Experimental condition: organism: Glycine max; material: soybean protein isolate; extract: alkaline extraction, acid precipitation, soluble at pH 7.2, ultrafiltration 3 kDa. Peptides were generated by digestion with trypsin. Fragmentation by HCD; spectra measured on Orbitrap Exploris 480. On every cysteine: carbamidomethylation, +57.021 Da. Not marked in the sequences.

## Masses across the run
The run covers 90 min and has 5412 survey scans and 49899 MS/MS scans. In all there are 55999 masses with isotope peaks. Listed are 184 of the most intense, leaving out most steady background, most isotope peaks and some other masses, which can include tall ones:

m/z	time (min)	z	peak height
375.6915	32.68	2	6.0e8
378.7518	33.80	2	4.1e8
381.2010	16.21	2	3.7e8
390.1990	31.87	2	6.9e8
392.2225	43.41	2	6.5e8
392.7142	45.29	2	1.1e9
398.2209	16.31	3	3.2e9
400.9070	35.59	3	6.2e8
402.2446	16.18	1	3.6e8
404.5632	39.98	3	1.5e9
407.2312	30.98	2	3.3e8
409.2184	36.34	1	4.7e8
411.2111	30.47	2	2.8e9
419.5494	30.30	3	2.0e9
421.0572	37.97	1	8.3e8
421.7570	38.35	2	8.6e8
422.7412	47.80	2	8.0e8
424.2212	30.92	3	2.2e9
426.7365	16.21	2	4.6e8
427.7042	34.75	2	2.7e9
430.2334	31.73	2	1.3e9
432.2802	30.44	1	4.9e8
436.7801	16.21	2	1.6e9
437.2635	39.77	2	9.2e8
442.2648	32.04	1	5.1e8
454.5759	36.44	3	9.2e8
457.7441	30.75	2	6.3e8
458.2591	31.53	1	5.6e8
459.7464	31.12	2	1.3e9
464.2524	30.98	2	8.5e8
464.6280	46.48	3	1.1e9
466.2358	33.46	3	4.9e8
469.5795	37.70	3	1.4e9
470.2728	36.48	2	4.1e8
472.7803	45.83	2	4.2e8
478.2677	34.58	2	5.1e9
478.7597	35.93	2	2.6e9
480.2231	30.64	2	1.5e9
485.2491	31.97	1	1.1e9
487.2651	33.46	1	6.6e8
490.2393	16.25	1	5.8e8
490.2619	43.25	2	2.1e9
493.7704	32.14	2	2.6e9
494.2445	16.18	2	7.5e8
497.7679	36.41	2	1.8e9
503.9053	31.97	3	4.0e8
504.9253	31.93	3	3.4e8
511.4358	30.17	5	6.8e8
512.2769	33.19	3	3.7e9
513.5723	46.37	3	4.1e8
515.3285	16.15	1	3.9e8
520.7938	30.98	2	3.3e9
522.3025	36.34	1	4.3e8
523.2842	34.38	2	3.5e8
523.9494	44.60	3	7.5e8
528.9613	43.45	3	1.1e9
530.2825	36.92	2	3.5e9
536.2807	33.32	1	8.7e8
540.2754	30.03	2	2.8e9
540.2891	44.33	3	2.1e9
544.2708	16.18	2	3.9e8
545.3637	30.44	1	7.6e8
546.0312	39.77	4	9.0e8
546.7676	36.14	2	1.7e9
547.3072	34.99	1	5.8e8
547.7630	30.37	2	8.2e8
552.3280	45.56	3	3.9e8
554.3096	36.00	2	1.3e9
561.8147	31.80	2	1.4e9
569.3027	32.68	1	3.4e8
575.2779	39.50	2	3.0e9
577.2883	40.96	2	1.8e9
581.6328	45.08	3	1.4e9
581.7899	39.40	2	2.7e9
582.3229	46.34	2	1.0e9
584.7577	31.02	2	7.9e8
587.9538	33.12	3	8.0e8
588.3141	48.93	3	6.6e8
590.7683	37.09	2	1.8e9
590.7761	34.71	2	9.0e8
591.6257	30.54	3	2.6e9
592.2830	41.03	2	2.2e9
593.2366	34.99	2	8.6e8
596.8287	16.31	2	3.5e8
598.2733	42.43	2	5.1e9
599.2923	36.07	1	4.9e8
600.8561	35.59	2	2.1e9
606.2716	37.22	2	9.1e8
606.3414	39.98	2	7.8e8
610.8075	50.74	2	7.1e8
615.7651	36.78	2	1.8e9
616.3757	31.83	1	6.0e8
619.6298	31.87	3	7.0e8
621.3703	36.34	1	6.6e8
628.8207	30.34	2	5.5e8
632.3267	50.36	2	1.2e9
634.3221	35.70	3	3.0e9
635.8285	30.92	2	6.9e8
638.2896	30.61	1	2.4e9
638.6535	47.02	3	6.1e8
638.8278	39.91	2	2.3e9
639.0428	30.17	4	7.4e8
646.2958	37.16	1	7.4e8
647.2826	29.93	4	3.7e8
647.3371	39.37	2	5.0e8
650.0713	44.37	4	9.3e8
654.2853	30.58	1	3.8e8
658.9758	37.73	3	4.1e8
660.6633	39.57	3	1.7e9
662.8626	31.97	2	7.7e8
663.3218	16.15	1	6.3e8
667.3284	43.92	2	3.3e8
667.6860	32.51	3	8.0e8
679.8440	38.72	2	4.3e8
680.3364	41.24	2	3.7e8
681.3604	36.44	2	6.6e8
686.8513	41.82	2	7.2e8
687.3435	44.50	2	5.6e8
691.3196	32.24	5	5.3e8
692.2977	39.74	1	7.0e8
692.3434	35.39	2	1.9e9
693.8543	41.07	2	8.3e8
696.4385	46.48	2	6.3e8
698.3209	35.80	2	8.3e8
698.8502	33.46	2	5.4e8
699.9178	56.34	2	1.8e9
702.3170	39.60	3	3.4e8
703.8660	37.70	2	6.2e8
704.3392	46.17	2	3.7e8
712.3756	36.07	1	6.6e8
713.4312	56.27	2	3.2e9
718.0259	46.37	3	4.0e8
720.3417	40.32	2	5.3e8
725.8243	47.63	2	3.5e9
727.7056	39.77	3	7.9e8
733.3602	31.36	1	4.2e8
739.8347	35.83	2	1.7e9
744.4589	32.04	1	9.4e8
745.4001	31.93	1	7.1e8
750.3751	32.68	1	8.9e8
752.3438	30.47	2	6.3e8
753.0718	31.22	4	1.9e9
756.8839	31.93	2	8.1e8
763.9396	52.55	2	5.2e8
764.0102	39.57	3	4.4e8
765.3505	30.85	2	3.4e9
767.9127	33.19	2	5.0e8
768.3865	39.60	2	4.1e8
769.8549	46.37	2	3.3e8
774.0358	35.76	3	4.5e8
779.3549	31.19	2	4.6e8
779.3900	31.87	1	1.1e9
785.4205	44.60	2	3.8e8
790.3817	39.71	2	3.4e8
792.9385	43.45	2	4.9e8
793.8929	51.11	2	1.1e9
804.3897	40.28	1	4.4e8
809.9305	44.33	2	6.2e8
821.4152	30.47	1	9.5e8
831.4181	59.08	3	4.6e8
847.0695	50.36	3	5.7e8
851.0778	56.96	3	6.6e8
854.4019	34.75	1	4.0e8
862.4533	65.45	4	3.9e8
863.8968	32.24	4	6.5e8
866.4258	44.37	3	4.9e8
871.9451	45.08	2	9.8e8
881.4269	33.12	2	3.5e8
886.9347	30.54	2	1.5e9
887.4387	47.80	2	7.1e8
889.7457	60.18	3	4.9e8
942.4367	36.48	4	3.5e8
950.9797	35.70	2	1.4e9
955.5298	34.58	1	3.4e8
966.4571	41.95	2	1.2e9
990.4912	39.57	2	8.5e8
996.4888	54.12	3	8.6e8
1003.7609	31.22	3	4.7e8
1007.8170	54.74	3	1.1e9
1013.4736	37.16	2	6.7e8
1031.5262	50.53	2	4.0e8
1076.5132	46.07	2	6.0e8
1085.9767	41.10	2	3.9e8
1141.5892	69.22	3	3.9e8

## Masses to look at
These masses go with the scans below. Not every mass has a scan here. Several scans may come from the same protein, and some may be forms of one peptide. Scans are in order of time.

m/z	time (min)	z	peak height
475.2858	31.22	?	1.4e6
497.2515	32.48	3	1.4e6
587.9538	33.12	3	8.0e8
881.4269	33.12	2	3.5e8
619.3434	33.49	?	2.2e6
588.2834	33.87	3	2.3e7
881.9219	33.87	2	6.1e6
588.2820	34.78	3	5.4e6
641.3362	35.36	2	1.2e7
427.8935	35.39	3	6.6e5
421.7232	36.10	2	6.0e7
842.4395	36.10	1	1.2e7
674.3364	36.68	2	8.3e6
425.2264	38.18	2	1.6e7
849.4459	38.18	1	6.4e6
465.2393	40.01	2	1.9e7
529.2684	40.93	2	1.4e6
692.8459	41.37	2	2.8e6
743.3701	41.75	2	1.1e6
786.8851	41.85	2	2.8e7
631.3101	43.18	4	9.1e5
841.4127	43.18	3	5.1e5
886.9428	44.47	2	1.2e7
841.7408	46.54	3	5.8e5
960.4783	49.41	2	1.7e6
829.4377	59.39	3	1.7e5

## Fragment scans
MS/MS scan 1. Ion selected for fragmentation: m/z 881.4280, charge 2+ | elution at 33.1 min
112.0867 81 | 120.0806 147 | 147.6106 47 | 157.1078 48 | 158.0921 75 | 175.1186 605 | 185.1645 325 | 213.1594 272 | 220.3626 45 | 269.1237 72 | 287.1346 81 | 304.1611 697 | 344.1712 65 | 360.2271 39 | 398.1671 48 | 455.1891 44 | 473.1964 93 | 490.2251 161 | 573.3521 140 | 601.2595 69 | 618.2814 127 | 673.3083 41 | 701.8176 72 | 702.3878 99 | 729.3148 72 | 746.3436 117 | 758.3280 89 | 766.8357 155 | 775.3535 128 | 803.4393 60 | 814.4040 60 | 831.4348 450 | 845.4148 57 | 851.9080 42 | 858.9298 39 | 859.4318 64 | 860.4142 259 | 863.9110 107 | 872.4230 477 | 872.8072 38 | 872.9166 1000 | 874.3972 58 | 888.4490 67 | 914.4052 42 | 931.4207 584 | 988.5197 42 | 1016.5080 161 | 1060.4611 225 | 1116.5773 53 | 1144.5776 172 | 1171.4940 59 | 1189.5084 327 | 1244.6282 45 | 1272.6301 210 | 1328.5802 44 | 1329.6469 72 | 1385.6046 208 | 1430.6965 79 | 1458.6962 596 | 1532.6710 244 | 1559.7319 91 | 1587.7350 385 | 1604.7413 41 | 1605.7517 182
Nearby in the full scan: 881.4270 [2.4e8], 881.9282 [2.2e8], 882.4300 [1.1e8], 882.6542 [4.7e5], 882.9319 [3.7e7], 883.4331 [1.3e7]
First choice: VLFGREEGQQQGEER (confidence 99%)
Peak assignments: immonium R-NH3 at 112.09; immonium F at 120.08; y1-H2O at 157.11; y1-NH3 at 158.09; y1 at 175.12; a2 at 185.16; b2 at 213.16; y2-NH3 at 287.13; y2 at 304.16; b3 at 360.23; y4-NH3 at 473.20; y4 at 490.23; b5 at 573.35; y5-NH3 at 601.26; y5 at 618.28; y11++ at 673.31; y12++ at 701.82; b6 at 702.39; y6-NH3 at 729.31; y6 at 746.34; y13-NH3++ at 766.84; y13++ at 775.35; a7 at 803.44; b7-NH3 at 814.40; b7 at 831.43; p-H2O++ at 872.42; p-NH3++ at 872.92; y7 at 874.40; b8 at 888.45; y8-NH3 at 914.41; y8 at 931.42; a9 at 988.52; b9 at 1016.51; y9 at 1060.46; a10 at 1116.58; b10 at 1144.58; y10-H2O at 1171.49; y10 at 1189.51; a11 at 1244.63; b11 at 1272.63; y11-NH3 at 1328.58; b12 at 1329.65; y12-NH3 at 1385.60; a13 at 1430.70; b13 at 1458.70; y13-NH3 at 1532.67; a14 at 1559.73; b14 at 1587.74

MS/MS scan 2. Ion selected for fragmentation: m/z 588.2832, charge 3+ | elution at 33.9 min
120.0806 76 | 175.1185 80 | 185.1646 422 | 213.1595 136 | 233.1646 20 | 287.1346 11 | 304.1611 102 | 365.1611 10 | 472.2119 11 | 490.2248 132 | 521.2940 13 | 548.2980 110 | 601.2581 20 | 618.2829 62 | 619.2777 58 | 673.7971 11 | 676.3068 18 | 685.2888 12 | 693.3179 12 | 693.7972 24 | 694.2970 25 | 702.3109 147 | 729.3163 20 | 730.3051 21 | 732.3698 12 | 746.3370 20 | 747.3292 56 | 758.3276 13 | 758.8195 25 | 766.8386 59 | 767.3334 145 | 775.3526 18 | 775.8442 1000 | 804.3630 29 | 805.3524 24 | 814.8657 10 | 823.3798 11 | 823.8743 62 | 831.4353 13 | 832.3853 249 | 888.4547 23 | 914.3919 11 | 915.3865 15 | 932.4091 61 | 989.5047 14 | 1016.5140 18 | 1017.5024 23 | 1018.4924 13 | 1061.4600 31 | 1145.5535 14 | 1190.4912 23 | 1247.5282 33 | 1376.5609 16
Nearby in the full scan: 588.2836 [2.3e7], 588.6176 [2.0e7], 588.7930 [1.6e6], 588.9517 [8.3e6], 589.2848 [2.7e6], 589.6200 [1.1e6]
Against scan 1, this peptide measures about 0.99 Da heavier. The peaks in common include scan 1's b2, b7, b8, b9, y1, y2, y4 and y5. Shifted by that mass, divided by the ion's charge: that scan's b10 to 1145.55, y6 to 747.33, y8 to 932.41, y10 to 1190.49, y11++ to 673.80.
First choice: VLFGREEGQQ[Deamidated]QGEER (confidence 80%); VLFGREEGQ[Deamidated]QQGEER (confidence 10%); VLFGREEGQQQ[Deamidated]GEER (confidence 5%)
The site of the modification is ambiguous.
Peak assignments for the first candidate: immonium F at 120.08; y1 at 175.12; a2 at 185.16; b2 at 213.16; y2-NH3 at 287.13; y2 at 304.16; y6-H2O++ at 365.16; y4-H2O at 472.21; y4 at 490.22; y5-NH3 at 601.26; y5 at 618.28; y11++ at 673.80; y12-NH3++ at 693.80; y12-NH3++ 13C at 694.30; y12++ at 702.31; y6-H2O at 729.32; y6-NH3 at 730.31; y6 at 747.33; y13-H2O++ at 766.84; y13-NH3++ at 767.33; y13++ at 775.84; y14-H2O++ at 823.38; y14-NH3++ at 823.87; b7 at 831.44; y14++ at 832.39; b8 at 888.45; y8-H2O at 914.39; y8-NH3 at 915.39; y8 at 932.41; b9 at 1016.51; b10 at 1145.55; y10 at 1190.49

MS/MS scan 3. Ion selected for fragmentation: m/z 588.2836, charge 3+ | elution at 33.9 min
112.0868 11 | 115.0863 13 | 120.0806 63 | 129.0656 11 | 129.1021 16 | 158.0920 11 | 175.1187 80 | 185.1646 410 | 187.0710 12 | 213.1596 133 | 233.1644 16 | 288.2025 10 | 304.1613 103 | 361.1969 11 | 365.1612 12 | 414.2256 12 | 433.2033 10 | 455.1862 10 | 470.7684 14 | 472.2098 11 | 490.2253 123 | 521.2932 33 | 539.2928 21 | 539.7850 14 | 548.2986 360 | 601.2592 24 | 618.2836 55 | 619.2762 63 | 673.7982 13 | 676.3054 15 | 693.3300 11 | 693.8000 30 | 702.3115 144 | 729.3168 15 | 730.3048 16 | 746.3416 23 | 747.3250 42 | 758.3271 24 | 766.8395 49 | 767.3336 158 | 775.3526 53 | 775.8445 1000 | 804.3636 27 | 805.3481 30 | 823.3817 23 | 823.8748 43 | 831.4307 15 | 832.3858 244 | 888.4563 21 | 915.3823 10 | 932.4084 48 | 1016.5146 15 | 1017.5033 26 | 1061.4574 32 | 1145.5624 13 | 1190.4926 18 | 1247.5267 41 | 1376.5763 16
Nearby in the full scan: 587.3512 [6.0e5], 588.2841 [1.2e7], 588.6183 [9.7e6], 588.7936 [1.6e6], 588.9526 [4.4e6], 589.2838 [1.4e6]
Against scan 1, this peptide measures about 0.99 Da heavier. Shared peaks include scan 1's b2, b7, b8, b9, y1, y2, y4 and y5. Shifted by that mass: scan 1's b10 to 1145.56, y6 to 747.33, y8 to 932.41, y9 to 1061.46, y10 to 1190.49.
First choice: VLFGREEGQQ[Deamidated]QGEER (confidence 85%); VLFGREEGQQQ[Deamidated]GEER (confidence 10%); VLFGREEGQ[Deamidated]QQGEER (confidence 5%)
The site of the modification is ambiguous.
Peak assignments for the first candidate: immonium R-NH3 at 112.09; immonium F at 120.08; y1-NH3 at 158.09; y1 at 175.12; a2 at 185.16; internal-EG at 187.07; b2 at 213.16; y2 at 304.16; internal-FGR at 361.20; y6-H2O++ at 365.16; y3 at 433.20; y4-H2O at 472.21; y4 at 490.23; y5-NH3 at 601.26; y5 at 618.28; y11++ at 673.80; y12-NH3++ at 693.80; y12++ at 702.31; y6-H2O at 729.32; y6-NH3 at 730.30; y6 at 747.33; y13-H2O++ at 766.84; y13-NH3++ at 767.33; y13++ at 775.84; y14-H2O++ at 823.38; y14-NH3++ at 823.87; b7 at 831.43; y14++ at 832.39; b8 at 888.46; y8-NH3 at 915.38; y8 at 932.41; b9 at 1016.51; y9 at 1061.46; b10 at 1145.56; y10 at 1190.49

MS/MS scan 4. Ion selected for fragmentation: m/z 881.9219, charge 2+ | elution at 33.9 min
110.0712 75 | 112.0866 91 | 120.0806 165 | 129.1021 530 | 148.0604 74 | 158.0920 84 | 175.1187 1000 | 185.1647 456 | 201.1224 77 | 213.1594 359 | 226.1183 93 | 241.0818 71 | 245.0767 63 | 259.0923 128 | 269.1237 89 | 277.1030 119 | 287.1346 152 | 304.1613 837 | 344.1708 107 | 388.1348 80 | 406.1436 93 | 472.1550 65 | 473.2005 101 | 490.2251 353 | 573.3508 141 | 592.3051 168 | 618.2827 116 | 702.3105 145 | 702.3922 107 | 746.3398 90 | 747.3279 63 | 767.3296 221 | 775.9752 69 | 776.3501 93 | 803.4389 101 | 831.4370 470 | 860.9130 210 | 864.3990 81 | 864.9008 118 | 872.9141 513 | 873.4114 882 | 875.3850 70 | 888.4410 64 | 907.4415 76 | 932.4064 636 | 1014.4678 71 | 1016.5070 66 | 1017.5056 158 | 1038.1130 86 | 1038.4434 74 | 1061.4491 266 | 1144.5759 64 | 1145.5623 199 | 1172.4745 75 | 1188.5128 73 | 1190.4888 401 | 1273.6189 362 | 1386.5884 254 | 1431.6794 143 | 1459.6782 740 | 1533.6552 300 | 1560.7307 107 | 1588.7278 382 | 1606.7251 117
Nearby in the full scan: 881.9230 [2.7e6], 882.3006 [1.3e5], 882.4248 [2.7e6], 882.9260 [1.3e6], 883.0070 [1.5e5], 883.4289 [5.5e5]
The same neutral mass as scan 3, at another charge and at about the same time. A modification may sit on another residue here, which would move the fragments between the two sites. The peaks in common include scan 3's y1, y2, y4, y5, y8, y9, y10 and y12++.
First choice: VLFGREEGQ[Deamidated]QQGEER (confidence 65%); VLFGREEGQQ[Deamidated]QGEER (confidence 30%); VLFGREEGQQQ[Deamidated]GEER (confidence 5%)
The site of the modification is ambiguous.
Peak assignments for the first candidate: immonium R-NH3 at 112.09; immonium F at 120.08; y1-NH3 at 158.09; y1 at 175.12; a2 at 185.16; b2 at 213.16; internal-EE-H2O at 241.08; internal-EE at 259.09; y2-NH3 at 287.13; y2 at 304.16; y4-NH3 at 473.20; y4 at 490.23; b5 at 573.35; y5 at 618.28; y12++ at 702.31; b6 at 702.39; y6 at 746.34; y13-NH3++ at 767.33; a7 at 803.44; b7 at 831.44; p-H2O++ at 872.91; p-NH3++ at 873.41; y7 at 875.39; y8 at 932.41; b9 at 1017.51; y9 at 1061.45; b10 at 1145.56; y10-H2O at 1172.47; y10 at 1190.49; b11 at 1273.62; y12-NH3 at 1386.59; a13 at 1431.68; b13 at 1459.68; y13-NH3 at 1533.66; a14 at 1560.73; b14 at 1588.73

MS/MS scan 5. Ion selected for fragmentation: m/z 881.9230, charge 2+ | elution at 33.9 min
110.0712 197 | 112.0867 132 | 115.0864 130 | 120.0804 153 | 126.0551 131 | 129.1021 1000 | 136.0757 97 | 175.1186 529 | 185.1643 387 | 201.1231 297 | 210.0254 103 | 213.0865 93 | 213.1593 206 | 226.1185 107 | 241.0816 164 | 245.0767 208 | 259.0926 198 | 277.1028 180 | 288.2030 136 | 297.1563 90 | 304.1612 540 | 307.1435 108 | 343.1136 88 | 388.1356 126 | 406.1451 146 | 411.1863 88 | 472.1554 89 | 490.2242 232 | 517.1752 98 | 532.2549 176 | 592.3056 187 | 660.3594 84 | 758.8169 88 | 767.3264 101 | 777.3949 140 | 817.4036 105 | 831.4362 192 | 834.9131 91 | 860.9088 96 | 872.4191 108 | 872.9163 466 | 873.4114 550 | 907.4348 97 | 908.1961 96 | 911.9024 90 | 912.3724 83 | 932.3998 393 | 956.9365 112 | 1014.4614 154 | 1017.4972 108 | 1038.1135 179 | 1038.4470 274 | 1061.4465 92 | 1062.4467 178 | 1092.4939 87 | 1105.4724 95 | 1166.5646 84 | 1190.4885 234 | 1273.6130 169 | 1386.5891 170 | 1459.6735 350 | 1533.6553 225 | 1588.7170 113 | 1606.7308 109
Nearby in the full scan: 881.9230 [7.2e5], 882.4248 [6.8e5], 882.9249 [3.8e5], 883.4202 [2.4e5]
The same neutral mass as scan 3, at another charge and at about the same time. A modification may sit on another residue here, which would move the fragments between the two sites. Shared peaks include that scan's b2, b7, y1, y2, y4, y8, y9 and y10.
First choice: VLFGREEGQ[Deamidated]QQGEER (confidence 80%); VLFGREEGQQQ[Deamidated]GEER (confidence 10%)
The site of the modification is ambiguous.
Peak assignments for the first candidate: immonium R-NH3 at 112.09; immonium F at 120.08; y1 at 175.12; a2 at 185.16; b2 at 213.16; internal-EE-H2O at 241.08; internal-EE at 259.09; y2 at 304.16; y4 at 490.22; y13-NH3++ at 767.33; b7 at 831.44; p-H2O++ at 872.92; p-NH3++ at 873.41; y8 at 932.40; b9 at 1017.50; y9 at 1061.45; y10 at 1190.49; b11 at 1273.61; y12-NH3 at 1386.59; b13 at 1459.67; y13-NH3 at 1533.66; b14 at 1588.72

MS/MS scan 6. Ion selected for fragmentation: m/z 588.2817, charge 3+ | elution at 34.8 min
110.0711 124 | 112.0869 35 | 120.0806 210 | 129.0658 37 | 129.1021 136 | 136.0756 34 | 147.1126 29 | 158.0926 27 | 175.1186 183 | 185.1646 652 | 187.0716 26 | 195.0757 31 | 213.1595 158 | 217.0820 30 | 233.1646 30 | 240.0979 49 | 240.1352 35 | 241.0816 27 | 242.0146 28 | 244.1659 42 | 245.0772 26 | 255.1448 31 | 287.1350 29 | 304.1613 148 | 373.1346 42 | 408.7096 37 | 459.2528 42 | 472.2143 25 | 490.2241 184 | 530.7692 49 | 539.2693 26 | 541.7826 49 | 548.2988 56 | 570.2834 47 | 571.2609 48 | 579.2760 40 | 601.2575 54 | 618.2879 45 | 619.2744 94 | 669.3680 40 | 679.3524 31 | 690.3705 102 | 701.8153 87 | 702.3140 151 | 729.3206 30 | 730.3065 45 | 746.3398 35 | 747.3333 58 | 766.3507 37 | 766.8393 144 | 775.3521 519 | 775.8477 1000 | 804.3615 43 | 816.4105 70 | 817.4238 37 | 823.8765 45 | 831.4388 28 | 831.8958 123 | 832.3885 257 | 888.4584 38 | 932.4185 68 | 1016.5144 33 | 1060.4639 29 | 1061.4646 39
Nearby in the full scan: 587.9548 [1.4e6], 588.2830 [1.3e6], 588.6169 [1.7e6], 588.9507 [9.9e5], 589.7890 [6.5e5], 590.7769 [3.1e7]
Same precursor as scan 3. A modification may sit on another residue here, which would move the fragments between the two sites. The peaks in common include scan 3's y2, y4, y6, y8, y9, y12++, y13++ and y14++.
First choice: VLFGREEGQQQ[Deamidated]GEER (confidence 60%); VLFGREEGQQ[Deamidated]QGEER (confidence 40%)
The site of the modification is ambiguous.
Peak assignments for the first candidate: immonium R-NH3 at 112.09; immonium F at 120.08; y1-NH3 at 158.09; y1 at 175.12; a2 at 185.16; internal-EG at 187.07; b2 at 213.16; y2-NH3 at 287.14; y2 at 304.16; y4-H2O at 472.21; y4 at 490.22; y5-H2O at 601.26; y5 at 619.27; y12++ at 702.31; y6-H2O at 729.32; y6-NH3 at 730.31; y6 at 747.33; y13-H2O++ at 766.84; y13++ at 775.85; y14-NH3++ at 823.88; b7 at 831.44; y14++ at 832.39; b8 at 888.46; y8 at 932.42; b9 at 1016.51; y9 at 1061.46

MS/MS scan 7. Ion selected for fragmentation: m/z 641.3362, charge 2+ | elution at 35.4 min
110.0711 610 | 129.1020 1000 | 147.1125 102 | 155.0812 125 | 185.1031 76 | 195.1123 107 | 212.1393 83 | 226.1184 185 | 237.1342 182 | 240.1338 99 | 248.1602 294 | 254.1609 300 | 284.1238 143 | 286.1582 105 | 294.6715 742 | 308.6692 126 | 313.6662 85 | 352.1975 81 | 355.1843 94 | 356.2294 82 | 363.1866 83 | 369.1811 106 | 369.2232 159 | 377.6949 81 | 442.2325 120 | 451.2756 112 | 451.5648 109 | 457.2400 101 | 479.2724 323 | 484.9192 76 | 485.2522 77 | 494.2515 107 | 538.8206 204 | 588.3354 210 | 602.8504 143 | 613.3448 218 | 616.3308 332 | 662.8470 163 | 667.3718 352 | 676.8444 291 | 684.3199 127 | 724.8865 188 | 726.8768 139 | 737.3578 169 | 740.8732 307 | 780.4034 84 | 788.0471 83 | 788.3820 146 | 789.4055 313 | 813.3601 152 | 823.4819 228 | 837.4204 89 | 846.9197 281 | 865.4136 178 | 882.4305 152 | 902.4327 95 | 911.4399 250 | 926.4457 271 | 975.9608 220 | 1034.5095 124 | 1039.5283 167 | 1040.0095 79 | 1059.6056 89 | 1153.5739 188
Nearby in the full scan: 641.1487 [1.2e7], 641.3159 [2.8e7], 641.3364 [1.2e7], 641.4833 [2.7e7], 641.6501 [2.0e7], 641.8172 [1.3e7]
First choice: KNILEASYDTK (confidence 90%)
Peak assignments: y1-H2O at 129.10; y1 at 147.11; b2-NH3 at 226.12; y2 at 248.16; b3 at 356.23; y3 at 363.19; y6 at 684.32; y7 at 813.36; y8 at 926.45; b9 at 1034.51; y9 at 1039.53; y10 at 1153.57

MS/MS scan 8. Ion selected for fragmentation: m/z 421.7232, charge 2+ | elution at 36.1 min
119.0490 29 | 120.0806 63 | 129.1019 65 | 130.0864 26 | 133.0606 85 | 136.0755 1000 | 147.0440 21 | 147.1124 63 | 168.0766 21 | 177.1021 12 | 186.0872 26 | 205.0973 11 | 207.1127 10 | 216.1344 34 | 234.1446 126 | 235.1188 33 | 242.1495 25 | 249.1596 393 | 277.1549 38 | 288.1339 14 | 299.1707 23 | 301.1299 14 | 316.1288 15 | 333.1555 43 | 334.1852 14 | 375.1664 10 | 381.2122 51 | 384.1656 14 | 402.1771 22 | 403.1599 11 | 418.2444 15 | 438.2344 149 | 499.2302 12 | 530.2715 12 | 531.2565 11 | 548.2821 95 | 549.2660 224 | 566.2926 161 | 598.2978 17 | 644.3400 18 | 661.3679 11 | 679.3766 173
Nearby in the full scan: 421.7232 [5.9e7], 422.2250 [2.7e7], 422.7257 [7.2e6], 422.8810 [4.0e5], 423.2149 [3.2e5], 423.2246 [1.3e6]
First choice: YLQGFSK (confidence 99%)
Peak assignments: immonium F at 120.08; y1-H2O at 129.10; y1-NH3 at 130.09; immonium Y at 136.08; y1 at 147.11; internal-GF-CO at 177.10; internal-QG at 186.09; internal-GF at 205.10; y2-H2O at 216.13; y2 at 234.14; internal-LQ at 242.15; a2 at 249.16; b2 at 277.15; internal-LQG at 299.17; internal-QGF at 333.16; y3 at 381.21; y4 at 438.23; y5-H2O at 548.28; y5-NH3 at 549.27; y5 at 566.29; y6-H2O at 661.37; y6 at 679.38

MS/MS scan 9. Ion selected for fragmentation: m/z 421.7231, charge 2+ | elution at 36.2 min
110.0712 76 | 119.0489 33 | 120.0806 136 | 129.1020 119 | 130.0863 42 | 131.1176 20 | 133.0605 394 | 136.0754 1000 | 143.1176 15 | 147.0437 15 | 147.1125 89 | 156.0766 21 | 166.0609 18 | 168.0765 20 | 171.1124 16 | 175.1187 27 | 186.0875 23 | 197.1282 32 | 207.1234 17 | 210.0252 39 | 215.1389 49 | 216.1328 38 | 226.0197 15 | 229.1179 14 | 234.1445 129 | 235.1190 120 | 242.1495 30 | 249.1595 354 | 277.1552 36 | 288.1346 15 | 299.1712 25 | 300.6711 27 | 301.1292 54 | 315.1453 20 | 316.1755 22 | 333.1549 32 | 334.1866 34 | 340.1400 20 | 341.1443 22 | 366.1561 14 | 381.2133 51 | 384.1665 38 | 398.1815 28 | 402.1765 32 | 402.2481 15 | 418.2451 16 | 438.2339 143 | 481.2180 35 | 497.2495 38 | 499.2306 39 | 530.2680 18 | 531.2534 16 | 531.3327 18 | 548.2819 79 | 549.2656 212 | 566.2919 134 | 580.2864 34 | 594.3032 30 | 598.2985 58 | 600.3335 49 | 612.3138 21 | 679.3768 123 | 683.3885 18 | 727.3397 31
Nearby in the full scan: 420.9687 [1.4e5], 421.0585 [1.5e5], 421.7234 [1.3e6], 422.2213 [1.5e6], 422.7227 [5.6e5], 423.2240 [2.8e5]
The same precursor as scan 8 and at about the same time. The peaks in common include that scan's b2, y1, y2, y3, y4, y5 and y6.
First choice: YLQGFSK (confidence 99%)
Peak assignments: immonium F at 120.08; y1-H2O at 129.10; y1-NH3 at 130.09; immonium Y at 136.08; y1 at 147.11; internal-QG at 186.09; y2-H2O at 216.13; y2 at 234.14; internal-LQ at 242.15; a2 at 249.16; b2 at 277.16; internal-LQG at 299.17; internal-QGF at 333.15; y3 at 381.21; y4 at 438.23; y5-H2O at 548.28; y5-NH3 at 549.27; y5 at 566.29; y6 at 679.38

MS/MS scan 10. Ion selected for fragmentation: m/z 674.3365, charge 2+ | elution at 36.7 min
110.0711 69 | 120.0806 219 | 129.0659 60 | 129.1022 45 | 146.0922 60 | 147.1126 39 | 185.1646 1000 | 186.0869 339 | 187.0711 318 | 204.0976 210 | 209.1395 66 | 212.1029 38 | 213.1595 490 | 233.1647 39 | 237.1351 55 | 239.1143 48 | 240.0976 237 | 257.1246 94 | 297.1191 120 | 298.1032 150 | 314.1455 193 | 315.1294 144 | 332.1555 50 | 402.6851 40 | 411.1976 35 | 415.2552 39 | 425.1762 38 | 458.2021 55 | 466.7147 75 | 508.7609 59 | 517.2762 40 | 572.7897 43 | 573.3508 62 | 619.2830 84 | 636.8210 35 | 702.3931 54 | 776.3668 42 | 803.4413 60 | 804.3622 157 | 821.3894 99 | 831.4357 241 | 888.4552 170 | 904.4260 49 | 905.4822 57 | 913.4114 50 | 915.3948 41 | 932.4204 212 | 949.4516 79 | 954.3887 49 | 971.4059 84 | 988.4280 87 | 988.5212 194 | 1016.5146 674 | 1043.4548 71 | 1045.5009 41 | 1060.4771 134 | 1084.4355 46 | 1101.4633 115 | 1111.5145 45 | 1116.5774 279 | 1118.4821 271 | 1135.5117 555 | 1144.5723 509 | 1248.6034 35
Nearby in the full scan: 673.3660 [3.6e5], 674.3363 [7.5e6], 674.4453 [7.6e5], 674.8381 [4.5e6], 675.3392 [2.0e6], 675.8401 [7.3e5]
Compared with scan 1, the neutral mass is about 414.18 Da lighter. Recurring here: that scan's b2, b5, b6, b7, b8, b9 and b10. Shifted by that mass: that scan's y5 to 204.10 (y2 here), y6 to 332.16 (y3 here).
First choice: VLFGREEGQQQG (confidence 99%)
Peak assignments: immonium F at 120.08; a2 at 185.16; y2-H2O at 186.09; y2-NH3 at 187.07; y2 at 204.10; b2 at 213.16; internal-QQ at 257.12; y3-H2O at 314.15; y3-NH3 at 315.13; y3 at 332.16; b9++ at 508.76; b10++ at 572.79; b5 at 573.35; b11++ at 636.82; b6 at 702.39; a7 at 803.44; b7 at 831.44; b8 at 888.46; y8-H2O at 913.41; a9 at 988.52; b9 at 1016.51; a10 at 1116.58; y10-NH3 at 1118.48; y10 at 1135.51; b10 at 1144.57; y11 at 1248.60

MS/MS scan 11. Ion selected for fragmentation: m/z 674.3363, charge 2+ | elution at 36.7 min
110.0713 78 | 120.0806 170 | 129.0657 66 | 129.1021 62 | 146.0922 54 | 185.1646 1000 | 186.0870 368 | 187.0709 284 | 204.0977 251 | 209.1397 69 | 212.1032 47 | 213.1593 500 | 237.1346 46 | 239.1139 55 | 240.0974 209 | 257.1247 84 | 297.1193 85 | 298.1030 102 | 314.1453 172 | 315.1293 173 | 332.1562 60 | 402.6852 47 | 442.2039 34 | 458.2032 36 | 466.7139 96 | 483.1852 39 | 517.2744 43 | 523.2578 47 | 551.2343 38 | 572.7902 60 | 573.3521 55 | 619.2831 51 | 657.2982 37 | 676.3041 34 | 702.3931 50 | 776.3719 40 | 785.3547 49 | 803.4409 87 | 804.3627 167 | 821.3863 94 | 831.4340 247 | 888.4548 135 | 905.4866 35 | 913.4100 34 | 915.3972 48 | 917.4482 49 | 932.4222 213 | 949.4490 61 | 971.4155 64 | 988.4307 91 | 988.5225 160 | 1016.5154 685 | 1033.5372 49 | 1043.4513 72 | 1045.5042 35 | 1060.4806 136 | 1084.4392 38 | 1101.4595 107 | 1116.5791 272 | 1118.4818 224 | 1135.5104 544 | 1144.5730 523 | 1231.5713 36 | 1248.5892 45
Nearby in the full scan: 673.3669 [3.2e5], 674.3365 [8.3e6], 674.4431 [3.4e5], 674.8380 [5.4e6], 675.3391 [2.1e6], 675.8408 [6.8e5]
The same precursor as scan 10 and at about the same time. Shared peaks include scan 10's b8, b9, b10, b10++, y2, y3, y10 and y11.
First choice: VLFGREEGQQQG (confidence 99%)
Peak assignments: immonium F at 120.08; a2 at 185.16; y2-H2O at 186.09; y2-NH3 at 187.07; y2 at 204.10; b2 at 213.16; internal-QQ at 257.12; y3-H2O at 314.15; y3-NH3 at 315.13; y3 at 332.16; y4-H2O at 442.20; b10++ at 572.79; b5 at 573.35; b6 at 702.39; a7 at 803.44; b7 at 831.43; b8 at 888.45; y8-H2O at 913.41; y9-NH3 at 971.42; a9 at 988.52; b9 at 1016.52; a10 at 1116.58; y10-NH3 at 1118.48; y10 at 1135.51; b10 at 1144.57; y11-NH3 at 1231.57; y11 at 1248.59

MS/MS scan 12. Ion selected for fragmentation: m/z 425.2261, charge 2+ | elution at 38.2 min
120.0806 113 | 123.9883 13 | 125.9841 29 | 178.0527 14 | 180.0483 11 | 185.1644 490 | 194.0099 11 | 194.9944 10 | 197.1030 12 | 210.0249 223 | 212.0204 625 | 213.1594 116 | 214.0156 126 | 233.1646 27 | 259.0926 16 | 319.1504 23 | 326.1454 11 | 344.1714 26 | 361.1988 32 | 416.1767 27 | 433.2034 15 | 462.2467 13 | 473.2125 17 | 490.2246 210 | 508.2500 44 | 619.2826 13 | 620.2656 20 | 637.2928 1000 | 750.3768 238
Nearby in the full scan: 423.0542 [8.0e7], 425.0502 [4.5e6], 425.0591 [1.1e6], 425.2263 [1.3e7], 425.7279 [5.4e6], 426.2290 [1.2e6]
Relative to scan 11, the neutral mass is about 498.22 Da lighter. Recurring here: that scan's b2. Shifted by that mass: that scan's y10 to 637.29 (y5 here), y11 to 750.38 (y6 here).
First choice: VLFGREE (confidence 99%)
Peak assignments: immonium F at 120.08; a2 at 185.16; b2 at 213.16; y2-H2O at 259.09; y5++ at 319.15; internal-FGR at 361.20; y3-NH3 at 416.18; y3 at 433.20; y4 at 490.22; y5-H2O at 619.28; y5-NH3 at 620.27; y5 at 637.29; y6 at 750.38

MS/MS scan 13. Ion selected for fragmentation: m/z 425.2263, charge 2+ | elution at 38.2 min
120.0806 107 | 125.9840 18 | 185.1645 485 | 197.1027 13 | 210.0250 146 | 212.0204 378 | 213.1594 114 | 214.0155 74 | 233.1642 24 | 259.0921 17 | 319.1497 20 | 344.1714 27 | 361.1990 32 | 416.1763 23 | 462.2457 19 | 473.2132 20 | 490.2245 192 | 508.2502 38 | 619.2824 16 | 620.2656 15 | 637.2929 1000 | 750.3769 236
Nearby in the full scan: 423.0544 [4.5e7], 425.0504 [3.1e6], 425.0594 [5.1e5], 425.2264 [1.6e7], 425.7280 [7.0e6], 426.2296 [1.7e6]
Same precursor as scan 12 and at about the same time. Shared peaks include scan 12's b2, y4, y5, y5++ and y6.
First choice: VLFGREE (confidence 95%)
Peak assignments: immonium F at 120.08; a2 at 185.16; b2 at 213.16; y2-H2O at 259.09; y5++ at 319.15; internal-FGR at 361.20; y3-NH3 at 416.18; y4 at 490.22; y5-H2O at 619.28; y5-NH3 at 620.27; y5 at 637.29; y6 at 750.38

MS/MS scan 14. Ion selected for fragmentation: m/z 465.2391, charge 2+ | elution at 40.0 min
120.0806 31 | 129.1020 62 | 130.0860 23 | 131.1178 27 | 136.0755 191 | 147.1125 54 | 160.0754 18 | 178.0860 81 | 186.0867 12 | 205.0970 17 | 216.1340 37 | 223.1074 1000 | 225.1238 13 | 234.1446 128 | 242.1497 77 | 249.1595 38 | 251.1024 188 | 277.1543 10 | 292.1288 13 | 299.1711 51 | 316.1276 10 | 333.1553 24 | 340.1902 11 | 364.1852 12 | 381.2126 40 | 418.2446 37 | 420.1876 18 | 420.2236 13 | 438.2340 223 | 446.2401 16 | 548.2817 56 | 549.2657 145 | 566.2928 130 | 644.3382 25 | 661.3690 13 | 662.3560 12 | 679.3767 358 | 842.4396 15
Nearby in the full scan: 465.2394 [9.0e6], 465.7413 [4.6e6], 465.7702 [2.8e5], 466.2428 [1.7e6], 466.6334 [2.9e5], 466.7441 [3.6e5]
Against scan 8, this peptide measures about 87.03 Da heavier. Shared peaks include that scan's y1, y2, y3, y4, y5 and y6. Shifted by that mass: that scan's b2 to 364.19 (b3 here).
First choice: SYLQGFSK (confidence 99%)
Peak assignments: immonium F at 120.08; y1-H2O at 129.10; y1-NH3 at 130.09; immonium Y at 136.08; y1 at 147.11; internal-QG at 186.09; internal-GF at 205.10; y2-H2O at 216.13; a2 at 223.11; y2 at 234.14; internal-LQ at 242.15; internal-YL-CO at 249.16; b2 at 251.10; internal-YL at 277.15; internal-GFS at 292.13; internal-LQG at 299.17; internal-QGF at 333.16; y6++ at 340.19; b3 at 364.19; y3 at 381.21; internal-QGFS at 420.19; y4-H2O at 420.22; y4 at 438.23; internal-LQGF at 446.24; y5-H2O at 548.28; b5 at 549.27; y5 at 566.29; y6-H2O at 661.37; y6-NH3 at 662.36; y6 at 679.38; y7 at 842.44

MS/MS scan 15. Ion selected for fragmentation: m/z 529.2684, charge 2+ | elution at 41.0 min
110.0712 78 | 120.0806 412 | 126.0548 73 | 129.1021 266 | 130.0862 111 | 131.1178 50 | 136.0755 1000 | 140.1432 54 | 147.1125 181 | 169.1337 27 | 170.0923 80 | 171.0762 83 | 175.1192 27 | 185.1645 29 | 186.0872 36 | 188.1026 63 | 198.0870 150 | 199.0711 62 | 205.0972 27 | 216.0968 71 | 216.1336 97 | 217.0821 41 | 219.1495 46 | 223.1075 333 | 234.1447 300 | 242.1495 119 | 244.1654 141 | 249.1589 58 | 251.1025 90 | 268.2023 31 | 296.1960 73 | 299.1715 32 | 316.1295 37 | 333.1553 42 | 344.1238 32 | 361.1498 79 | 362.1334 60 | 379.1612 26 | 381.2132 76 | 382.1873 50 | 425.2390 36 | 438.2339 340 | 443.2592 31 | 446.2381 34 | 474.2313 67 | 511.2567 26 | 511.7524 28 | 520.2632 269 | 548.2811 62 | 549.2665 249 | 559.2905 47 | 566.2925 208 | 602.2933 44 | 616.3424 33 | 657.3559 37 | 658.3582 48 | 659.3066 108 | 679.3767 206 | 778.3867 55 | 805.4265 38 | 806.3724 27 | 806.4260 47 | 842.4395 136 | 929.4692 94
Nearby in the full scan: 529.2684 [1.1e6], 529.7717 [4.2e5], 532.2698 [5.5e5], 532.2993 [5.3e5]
Compared with scan 14, the neutral mass is about 128.06 Da heavier. Shared peaks include that scan's y1, y2, y3, y4, y5, y6 and y7. Moved by the same mass: scan 14's b2 to 379.16 (b3 here).
First choice: QSYLQGFSK (confidence 99%)
Peak assignments: immonium F at 120.08; y1-H2O at 129.10; y1-NH3 at 130.09; immonium Y at 136.08; y1 at 147.11; internal-QG at 186.09; a2 at 188.10; b2-H2O at 198.09; b2-NH3 at 199.07; internal-GF at 205.10; b2 at 216.10; y2-H2O at 216.13; internal-SY-CO at 223.11; y2 at 234.14; internal-LQ at 242.15; internal-SY at 251.10; internal-LQG at 299.17; internal-QGF at 333.16; b3-H2O at 361.15; b3-NH3 at 362.13; b3 at 379.16; y3 at 381.21; y4 at 438.23; internal-LQGF at 446.24; b4-H2O at 474.23; p-H2O++ at 520.26; y5-H2O at 548.28; y5-NH3 at 549.27; y5 at 566.29; b5-H2O at 602.29; y6 at 679.38; y7 at 842.44; y8 at 929.47

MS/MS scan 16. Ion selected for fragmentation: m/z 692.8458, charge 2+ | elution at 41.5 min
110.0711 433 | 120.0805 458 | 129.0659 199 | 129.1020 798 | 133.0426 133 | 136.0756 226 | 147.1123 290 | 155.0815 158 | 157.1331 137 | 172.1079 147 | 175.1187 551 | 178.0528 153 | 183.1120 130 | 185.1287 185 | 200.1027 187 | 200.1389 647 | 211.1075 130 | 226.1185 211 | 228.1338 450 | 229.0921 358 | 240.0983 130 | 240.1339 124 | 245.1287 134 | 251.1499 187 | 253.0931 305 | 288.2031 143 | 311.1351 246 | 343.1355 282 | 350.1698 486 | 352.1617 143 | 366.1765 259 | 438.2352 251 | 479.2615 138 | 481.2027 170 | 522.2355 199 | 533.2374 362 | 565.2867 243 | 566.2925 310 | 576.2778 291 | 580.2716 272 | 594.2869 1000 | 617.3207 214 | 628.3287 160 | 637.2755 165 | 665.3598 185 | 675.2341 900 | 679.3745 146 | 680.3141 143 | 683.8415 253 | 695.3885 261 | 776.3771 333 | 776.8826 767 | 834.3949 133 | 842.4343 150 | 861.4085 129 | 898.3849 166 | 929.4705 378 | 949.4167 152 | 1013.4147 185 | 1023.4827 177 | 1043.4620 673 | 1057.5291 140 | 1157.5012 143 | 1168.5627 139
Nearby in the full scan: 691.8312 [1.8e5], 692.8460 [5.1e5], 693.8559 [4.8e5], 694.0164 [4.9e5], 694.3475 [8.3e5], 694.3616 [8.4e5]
Compared with scan 15, the neutral mass is about 327.15 Da heavier. Recurring here: scan 15's y1, y4, y5, y6, y7 and y8.
First choice: QAQQSYLQGFSK (confidence 99%)
Peak assignments: immonium F at 120.08; y1-H2O at 129.10; immonium Y at 136.08; y1 at 147.11; a2 at 172.11; b2 at 200.10; b3-NH3 at 311.14; y4 at 438.24; y5 at 566.29; y6 at 679.37; p-H2O++ at 683.84; y7 at 842.43; y8 at 929.47; y9 at 1057.53; y10-NH3 at 1168.56

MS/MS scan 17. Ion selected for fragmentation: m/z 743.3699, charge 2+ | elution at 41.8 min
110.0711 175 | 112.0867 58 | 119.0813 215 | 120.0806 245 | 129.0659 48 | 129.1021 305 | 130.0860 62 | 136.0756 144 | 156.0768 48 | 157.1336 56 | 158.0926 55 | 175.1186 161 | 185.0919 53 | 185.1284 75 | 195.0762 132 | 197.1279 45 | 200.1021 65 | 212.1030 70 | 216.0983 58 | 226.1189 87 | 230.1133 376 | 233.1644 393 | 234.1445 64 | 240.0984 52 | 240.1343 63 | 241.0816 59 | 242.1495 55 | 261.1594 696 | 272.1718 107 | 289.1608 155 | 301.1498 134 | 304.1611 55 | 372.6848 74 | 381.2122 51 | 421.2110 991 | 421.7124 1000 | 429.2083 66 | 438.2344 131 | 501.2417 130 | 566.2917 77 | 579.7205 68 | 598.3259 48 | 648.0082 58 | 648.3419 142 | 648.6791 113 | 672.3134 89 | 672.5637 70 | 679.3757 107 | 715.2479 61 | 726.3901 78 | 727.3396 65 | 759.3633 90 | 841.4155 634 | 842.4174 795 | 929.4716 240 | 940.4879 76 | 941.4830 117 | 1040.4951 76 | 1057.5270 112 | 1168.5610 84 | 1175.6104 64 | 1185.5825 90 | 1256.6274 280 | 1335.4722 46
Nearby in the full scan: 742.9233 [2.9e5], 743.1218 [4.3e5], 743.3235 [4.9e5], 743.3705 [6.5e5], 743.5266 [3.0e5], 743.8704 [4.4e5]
Against scan 16, this peptide measures about 101.05 Da heavier. Shared peaks include scan 16's y4, y5, y6, y8 and y9. Shifted by that mass: scan 16's b2 to 301.15 (b3 here).
First choice: TQAQQSYLQGFSK (confidence 99%)
Peak assignments: immonium F at 120.08; y1-H2O at 129.10; y1-NH3 at 130.09; immonium Y at 136.08; b2-H2O at 212.10; b2 at 230.11; y2 at 234.14; b3 at 301.15; y3 at 381.21; y4-NH3 at 421.21; b4 at 429.21; y4 at 438.23; y5 at 566.29; y6 at 679.38; y8 at 929.47; y9-NH3 at 1040.50; y9 at 1057.53; y10-NH3 at 1168.56; y10 at 1185.58; y11 at 1256.63

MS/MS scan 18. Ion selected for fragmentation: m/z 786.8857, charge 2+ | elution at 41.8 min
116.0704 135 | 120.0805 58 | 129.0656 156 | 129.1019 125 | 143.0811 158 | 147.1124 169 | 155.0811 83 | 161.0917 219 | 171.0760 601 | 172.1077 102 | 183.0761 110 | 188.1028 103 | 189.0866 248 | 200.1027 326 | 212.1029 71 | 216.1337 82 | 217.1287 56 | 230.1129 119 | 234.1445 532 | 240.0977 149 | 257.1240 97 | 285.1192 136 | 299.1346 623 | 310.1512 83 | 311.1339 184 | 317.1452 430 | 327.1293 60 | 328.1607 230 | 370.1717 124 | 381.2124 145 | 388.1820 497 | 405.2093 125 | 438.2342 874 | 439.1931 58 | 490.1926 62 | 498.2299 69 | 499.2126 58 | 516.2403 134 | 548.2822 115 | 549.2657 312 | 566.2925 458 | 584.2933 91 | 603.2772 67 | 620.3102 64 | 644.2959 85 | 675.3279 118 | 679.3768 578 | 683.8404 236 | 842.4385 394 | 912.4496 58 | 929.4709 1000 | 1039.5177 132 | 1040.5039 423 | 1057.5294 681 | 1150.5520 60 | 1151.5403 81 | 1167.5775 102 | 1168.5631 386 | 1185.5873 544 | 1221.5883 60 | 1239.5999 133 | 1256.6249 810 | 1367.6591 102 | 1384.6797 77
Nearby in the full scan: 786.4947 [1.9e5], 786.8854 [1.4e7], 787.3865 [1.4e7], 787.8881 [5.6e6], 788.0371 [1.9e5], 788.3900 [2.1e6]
Against scan 17, this peptide measures about 87.03 Da heavier. Shared peaks include scan 17's y3, y4, y5, y6, y8, y9, y10 and y11. Shifted by that mass: scan 17's b2 to 317.15 (b3 here), b3 to 388.18 (b4 here), b4 to 516.24 (b5 here).
First choice: STQAQQSYLQGFSK (confidence 99%)
Peak assignments: immonium F at 120.08; y1-H2O at 129.10; y1 at 147.11; a2 at 161.09; b2-H2O at 171.08; internal-QA-CO at 172.11; b2 at 189.09; internal-QA at 200.10; internal-TQ-H2O at 212.10; y2-H2O at 216.13; internal-TQ at 230.11; y2 at 234.14; internal-QQ at 257.12; b3-H2O at 299.13; b3 at 317.15; internal-QAQ at 328.16; b4-H2O at 370.17; y3 at 381.21; b4 at 388.18; internal-YLQ at 405.21; y4 at 438.23; b5-H2O at 498.23; b5-NH3 at 499.21; b5 at 516.24; y5-H2O at 548.28; y5-NH3 at 549.27; y5 at 566.29; y10-H2O++ at 584.29; b6 at 644.30; y6 at 679.38; y12-H2O++ at 683.84; y7 at 842.44; y8-NH3 at 912.45; y8 at 929.47; y9-H2O at 1039.52; y9-NH3 at 1040.50; y9 at 1057.53; y10-H2O at 1167.58; y10-NH3 at 1168.56; y10 at 1185.59; y11-NH3 at 1239.60; y11 at 1256.62; y12-NH3 at 1367.66; y12 at 1384.68

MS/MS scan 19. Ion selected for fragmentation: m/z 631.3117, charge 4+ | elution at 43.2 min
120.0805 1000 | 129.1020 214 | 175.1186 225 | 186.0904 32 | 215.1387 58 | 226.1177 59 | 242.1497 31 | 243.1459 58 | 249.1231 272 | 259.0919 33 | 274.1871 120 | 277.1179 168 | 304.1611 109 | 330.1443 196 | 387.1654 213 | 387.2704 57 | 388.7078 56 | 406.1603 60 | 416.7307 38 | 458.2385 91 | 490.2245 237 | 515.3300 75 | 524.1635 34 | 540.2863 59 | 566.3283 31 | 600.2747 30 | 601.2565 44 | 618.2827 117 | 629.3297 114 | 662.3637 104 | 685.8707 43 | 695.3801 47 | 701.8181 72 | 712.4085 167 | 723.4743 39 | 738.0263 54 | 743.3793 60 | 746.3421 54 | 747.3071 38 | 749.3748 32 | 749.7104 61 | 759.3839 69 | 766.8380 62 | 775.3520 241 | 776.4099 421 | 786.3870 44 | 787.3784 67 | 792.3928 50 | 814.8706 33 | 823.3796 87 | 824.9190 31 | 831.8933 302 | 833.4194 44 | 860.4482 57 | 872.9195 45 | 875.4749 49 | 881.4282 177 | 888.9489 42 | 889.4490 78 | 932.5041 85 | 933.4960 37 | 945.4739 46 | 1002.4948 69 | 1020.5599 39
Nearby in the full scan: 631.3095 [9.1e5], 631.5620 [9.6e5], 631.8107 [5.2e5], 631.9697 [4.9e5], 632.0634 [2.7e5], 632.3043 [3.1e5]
Relative to scan 1, the neutral mass is about 760.38 Da heavier. Recurring here: scan 1's y1, y2, y4, y5, y6, y12++ and y13++.
First choice: FEEINKVLFGREEGQQQGEER (confidence 99%)
Peak assignments: immonium F at 120.08; y1 at 175.12; internal-NK at 243.15; a2 at 249.12; internal-EE at 259.09; b2 at 277.12; y2 at 304.16; b3 at 406.16; y4 at 490.22; y5-H2O at 600.27; y5-NH3 at 601.26; y5 at 618.28; y12++ at 701.82; y6 at 746.34; y19+++ at 749.37; y19+++ 13C at 749.71; y13-NH3++ at 766.84; y13++ at 775.35; y20+++ at 792.39; y14-NH3++ at 823.38; b14++ at 824.92; y14++ at 831.89; b7 at 860.45; y15-NH3++ at 872.92; y15++ at 881.43; b15++ at 888.95; b15++ 13C at 889.45; y16++ at 945.47; y17++ at 1002.49

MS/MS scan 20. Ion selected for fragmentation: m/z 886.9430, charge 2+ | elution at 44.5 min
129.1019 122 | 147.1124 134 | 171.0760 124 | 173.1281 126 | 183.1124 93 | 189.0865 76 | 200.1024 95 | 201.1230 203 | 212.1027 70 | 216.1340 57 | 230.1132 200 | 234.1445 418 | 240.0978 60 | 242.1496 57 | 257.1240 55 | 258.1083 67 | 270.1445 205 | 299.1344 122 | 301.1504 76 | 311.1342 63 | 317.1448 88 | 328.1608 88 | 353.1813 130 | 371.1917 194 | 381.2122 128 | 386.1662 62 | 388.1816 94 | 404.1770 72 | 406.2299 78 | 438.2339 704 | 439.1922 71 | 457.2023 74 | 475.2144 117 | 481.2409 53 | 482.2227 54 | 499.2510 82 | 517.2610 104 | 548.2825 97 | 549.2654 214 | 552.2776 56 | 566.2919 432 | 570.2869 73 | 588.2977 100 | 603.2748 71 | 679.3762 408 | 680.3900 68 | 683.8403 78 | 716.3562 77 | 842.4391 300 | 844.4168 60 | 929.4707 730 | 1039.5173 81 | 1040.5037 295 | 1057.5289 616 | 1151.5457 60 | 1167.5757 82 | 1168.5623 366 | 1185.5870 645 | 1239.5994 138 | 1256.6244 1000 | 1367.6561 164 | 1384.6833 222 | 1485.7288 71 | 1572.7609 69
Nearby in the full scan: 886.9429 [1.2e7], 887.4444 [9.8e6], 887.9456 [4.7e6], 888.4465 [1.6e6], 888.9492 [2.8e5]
Against scan 18, the neutral mass is about 200.11 Da heavier. Recurring here: scan 18's y5, y6, y7, y8, y9, y10, y11 and y12. Moved by the same mass: that scan's b3 to 517.26 (b5 here), b4 to 588.30 (b6 here), b5 to 716.36 (b7 here), b6 to 844.42 (b8 here).
First choice: LSSTQAQQSYLQGFSK (confidence 99%)
Peak assignments: y1-H2O at 129.10; y1 at 147.11; internal-ST-H2O at 171.08; a2 at 173.13; b2-H2O at 183.11; internal-ST at 189.09; internal-QA at 200.10; b2 at 201.12; internal-TQ-H2O at 212.10; y2-H2O at 216.13; internal-TQ at 230.11; y2 at 234.14; internal-LQ at 242.15; internal-QQ at 257.12; b3-H2O at 270.14; internal-STQ-H2O at 299.13; internal-TQA at 301.15; internal-STQ at 317.14; internal-QAQ at 328.16; b4-H2O at 371.19; y3 at 381.21; internal-STQA at 388.18; internal-SSTQ at 404.18; y4 at 438.23; b5-H2O at 499.25; b5 at 517.26; y5-H2O at 548.28; y5-NH3 at 549.27; y5 at 566.29; b6-H2O at 570.29; b6 at 588.30; y6 at 679.38; y12-H2O++ at 683.84; b7 at 716.36; y7 at 842.44; b8 at 844.42; y8 at 929.47; y9-H2O at 1039.52; y9-NH3 at 1040.50; y9 at 1057.53; y10-H2O at 1167.58; y10-NH3 at 1168.56; y10 at 1185.59; y11-NH3 at 1239.60; y11 at 1256.62; y12-NH3 at 1367.66; y12 at 1384.68; y13 at 1485.73; y14 at 1572.76

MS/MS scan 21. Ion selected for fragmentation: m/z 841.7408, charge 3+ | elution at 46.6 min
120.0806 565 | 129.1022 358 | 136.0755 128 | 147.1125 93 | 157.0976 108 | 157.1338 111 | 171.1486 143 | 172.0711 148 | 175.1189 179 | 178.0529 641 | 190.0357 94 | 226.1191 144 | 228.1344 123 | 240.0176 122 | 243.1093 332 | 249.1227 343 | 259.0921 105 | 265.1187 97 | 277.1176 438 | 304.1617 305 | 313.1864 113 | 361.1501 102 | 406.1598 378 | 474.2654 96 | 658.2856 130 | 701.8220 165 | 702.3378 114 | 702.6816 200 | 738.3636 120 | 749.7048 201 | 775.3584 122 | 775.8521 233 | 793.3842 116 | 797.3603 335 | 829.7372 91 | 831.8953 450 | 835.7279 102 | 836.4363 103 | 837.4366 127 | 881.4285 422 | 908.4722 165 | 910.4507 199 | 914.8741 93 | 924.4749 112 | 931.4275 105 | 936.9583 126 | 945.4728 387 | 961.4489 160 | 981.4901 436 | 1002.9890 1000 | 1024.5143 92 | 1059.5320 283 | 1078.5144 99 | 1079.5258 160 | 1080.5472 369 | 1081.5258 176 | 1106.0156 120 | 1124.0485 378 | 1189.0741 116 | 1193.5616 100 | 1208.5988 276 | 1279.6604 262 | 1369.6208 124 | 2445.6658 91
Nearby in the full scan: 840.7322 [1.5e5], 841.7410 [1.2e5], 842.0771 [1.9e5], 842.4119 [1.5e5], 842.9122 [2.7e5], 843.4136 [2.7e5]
Compared with scan 19, the neutral mass is about 0.98 Da heavier. Recurring here: that scan's b3, y1, y2, y12++, y13++, y14++, y15++ and y16++. Moved by the same mass, divided by the ion's charge: that scan's y17++ to 1002.99, y19+++ to 749.70.
First choice: FEEIN[Deamidated]KVLFGREEGQQQGEER (confidence 99%)
Peak assignments: immonium F at 120.08; y1 at 175.12; a2 at 249.12; internal-EE at 259.09; b2 at 277.12; y2 at 304.16; b3 at 406.16; y12++ at 701.82; y19+++ at 749.70; y13++ at 775.36; y14++ at 831.90; p-H2O+++ at 835.73; y15++ at 881.43; y8 at 931.43; y16-NH3++ at 936.96; y16++ at 945.47; y17++ at 1002.99; y18++ at 1059.53; y19++ at 1124.05

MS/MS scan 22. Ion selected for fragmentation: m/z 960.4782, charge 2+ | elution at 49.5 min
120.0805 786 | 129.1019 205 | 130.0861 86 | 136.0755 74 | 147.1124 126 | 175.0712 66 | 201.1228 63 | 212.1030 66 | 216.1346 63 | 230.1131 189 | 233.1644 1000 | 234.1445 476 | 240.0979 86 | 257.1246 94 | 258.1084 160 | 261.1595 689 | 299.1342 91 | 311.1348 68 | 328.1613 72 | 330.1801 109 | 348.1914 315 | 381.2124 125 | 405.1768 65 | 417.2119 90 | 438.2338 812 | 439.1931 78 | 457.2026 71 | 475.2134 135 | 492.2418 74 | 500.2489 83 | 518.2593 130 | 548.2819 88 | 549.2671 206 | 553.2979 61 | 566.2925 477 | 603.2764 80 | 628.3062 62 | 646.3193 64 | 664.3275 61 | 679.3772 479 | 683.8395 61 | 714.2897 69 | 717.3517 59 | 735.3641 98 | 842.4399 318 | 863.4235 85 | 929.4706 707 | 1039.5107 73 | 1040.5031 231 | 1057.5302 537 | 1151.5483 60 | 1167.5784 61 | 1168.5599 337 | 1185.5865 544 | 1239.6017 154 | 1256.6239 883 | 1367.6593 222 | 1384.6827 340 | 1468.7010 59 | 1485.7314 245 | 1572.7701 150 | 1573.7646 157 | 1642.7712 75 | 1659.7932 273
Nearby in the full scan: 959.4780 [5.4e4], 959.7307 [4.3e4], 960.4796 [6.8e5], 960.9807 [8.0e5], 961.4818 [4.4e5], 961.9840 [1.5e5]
Compared with scan 20, the neutral mass is about 147.07 Da heavier. The peaks in common include that scan's y7, y8, y9, y10, y11, y12, y13 and y14. Moved by the same mass: that scan's b2 to 348.19 (b3 here), b5 to 664.33 (b6 here), b6 to 735.36 (b7 here), b7 to 863.42 (b8 here).
First choice: FLSSTQAQQSYLQGFSK (confidence 99%)
Peak assignments: immonium F at 120.08; y1-H2O at 129.10; y1-NH3 at 130.09; immonium Y at 136.08; y1 at 147.11; internal-SS at 175.07; internal-LS at 201.12; internal-TQ-H2O at 212.10; y2-H2O at 216.13; internal-TQ at 230.11; a2 at 233.16; y2 at 234.14; internal-QQ at 257.12; b2 at 261.16; internal-QAQ at 328.16; b3-H2O at 330.18; b3 at 348.19; y3 at 381.21; b4-H2O at 417.21; y4 at 438.23; internal-QSYL at 492.24; b5-H2O at 518.26; y5-H2O at 548.28; y5-NH3 at 549.27; y5 at 566.29; b6-H2O at 646.32; b6 at 664.33; y6 at 679.38; y12-H2O++ at 683.84; b7-H2O at 717.35; b7 at 735.36; y7 at 842.44; b8 at 863.42; y8 at 929.47; y9-H2O at 1039.51; y9-NH3 at 1040.50; y9 at 1057.53; y10-H2O at 1167.58; y10-NH3 at 1168.56; y10 at 1185.59; y11-NH3 at 1239.60; y11 at 1256.62; y12-NH3 at 1367.66; y12 at 1384.68; y13-NH3 at 1468.70; y13 at 1485.73; y14 at 1572.77; y14 13C at 1573.76; y15-NH3 at 1642.77; y15 at 1659.79

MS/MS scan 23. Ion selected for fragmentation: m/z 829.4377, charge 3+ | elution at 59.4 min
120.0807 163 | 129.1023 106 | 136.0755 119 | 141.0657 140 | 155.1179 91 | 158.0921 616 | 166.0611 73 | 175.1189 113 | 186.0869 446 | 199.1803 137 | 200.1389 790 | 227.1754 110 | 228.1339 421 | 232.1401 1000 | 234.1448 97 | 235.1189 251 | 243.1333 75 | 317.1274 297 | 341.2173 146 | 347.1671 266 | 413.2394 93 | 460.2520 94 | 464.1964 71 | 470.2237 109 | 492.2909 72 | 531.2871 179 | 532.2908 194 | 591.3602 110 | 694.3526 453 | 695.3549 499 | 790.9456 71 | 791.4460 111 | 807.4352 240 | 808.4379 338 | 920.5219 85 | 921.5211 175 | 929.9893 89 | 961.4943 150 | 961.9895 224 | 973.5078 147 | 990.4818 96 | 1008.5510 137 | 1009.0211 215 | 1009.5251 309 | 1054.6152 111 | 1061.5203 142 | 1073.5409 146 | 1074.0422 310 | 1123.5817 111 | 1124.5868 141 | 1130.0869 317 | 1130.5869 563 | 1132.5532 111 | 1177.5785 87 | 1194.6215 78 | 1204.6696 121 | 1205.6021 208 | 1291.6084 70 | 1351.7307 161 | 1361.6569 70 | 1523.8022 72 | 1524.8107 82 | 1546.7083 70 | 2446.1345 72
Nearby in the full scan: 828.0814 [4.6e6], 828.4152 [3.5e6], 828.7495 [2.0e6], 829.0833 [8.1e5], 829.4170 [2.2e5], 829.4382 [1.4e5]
First choice: NILEASYDTKFEEINKVLFGR (confidence 99%)
Peak assignments: immonium F at 120.08; immonium Y at 136.08; y1-NH3 at 158.09; y1 at 175.12; a2 at 200.14; b2 at 228.13; y2 at 232.14; b3 at 341.22; y4 at 492.29; y5 at 591.36; y13++ at 790.95; y13++ 13C at 791.45; y15++ at 929.99; y16++ at 973.51; y17++ at 1009.02; y17++ 13C at 1009.53; y18++ at 1073.54; y18++ 13C at 1074.04; y19++ at 1130.09; y19++ 13C at 1130.59; y10 at 1204.67; y11 at 1351.73

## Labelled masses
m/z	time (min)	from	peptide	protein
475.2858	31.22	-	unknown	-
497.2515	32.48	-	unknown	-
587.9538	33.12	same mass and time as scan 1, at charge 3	VLFGREEGQQQGEER	CG-1
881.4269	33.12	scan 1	VLFGREEGQQQGEER	CG-1
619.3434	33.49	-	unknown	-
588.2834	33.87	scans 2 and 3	VLFGREEGQQ[Deamidated]QGEER (site uncertain)	CG-1
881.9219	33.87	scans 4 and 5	VLFGREEGQ[Deamidated]QQGEER (site uncertain)	CG-1
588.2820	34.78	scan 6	VLFGREEGQQQ[Deamidated]GEER (site uncertain)	CG-1
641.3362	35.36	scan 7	KNILEASYDTK	CG-1
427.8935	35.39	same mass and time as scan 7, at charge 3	KNILEASYDTK	CG-1
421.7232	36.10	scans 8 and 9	YLQGFSK	CG-1
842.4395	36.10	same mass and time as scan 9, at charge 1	YLQGFSK	CG-1
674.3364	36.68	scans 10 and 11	VLFGREEGQQQG	CG-1
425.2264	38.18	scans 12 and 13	VLFGREE	CG-1
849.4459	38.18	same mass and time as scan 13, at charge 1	VLFGREE	CG-1
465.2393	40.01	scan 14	SYLQGFSK	CG-1
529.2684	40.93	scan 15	QSYLQGFSK	CG-1
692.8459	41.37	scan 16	QAQQSYLQGFSK	CG-1
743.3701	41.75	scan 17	TQAQQSYLQGFSK	CG-1
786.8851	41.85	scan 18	STQAQQSYLQGFSK	CG-1
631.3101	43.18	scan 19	FEEINKVLFGREEGQQQGEER	CG-1
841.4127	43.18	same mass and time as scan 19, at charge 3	FEEINKVLFGREEGQQQGEER	CG-1
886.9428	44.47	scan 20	LSSTQAQQSYLQGFSK	CG-1
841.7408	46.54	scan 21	FEEIN[Deamidated]KVLFGREEGQQQGEER	CG-1
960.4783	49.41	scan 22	FLSSTQAQQSYLQGFSK	CG-1
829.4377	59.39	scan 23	NILEASYDTKFEEINKVLFGR	CG-1

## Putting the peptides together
- Scans 1, 2, 3, 4, 5, 6, 7, 8, 9, 10, 11, 12, 13, 14, 15, 16, 17, 18, 19, 20, 21, 22 and 23: 14 peptides of Beta-conglycinin alpha' subunit (CG-1, P11827). These scans cover residues 339-386 of its 621 residues.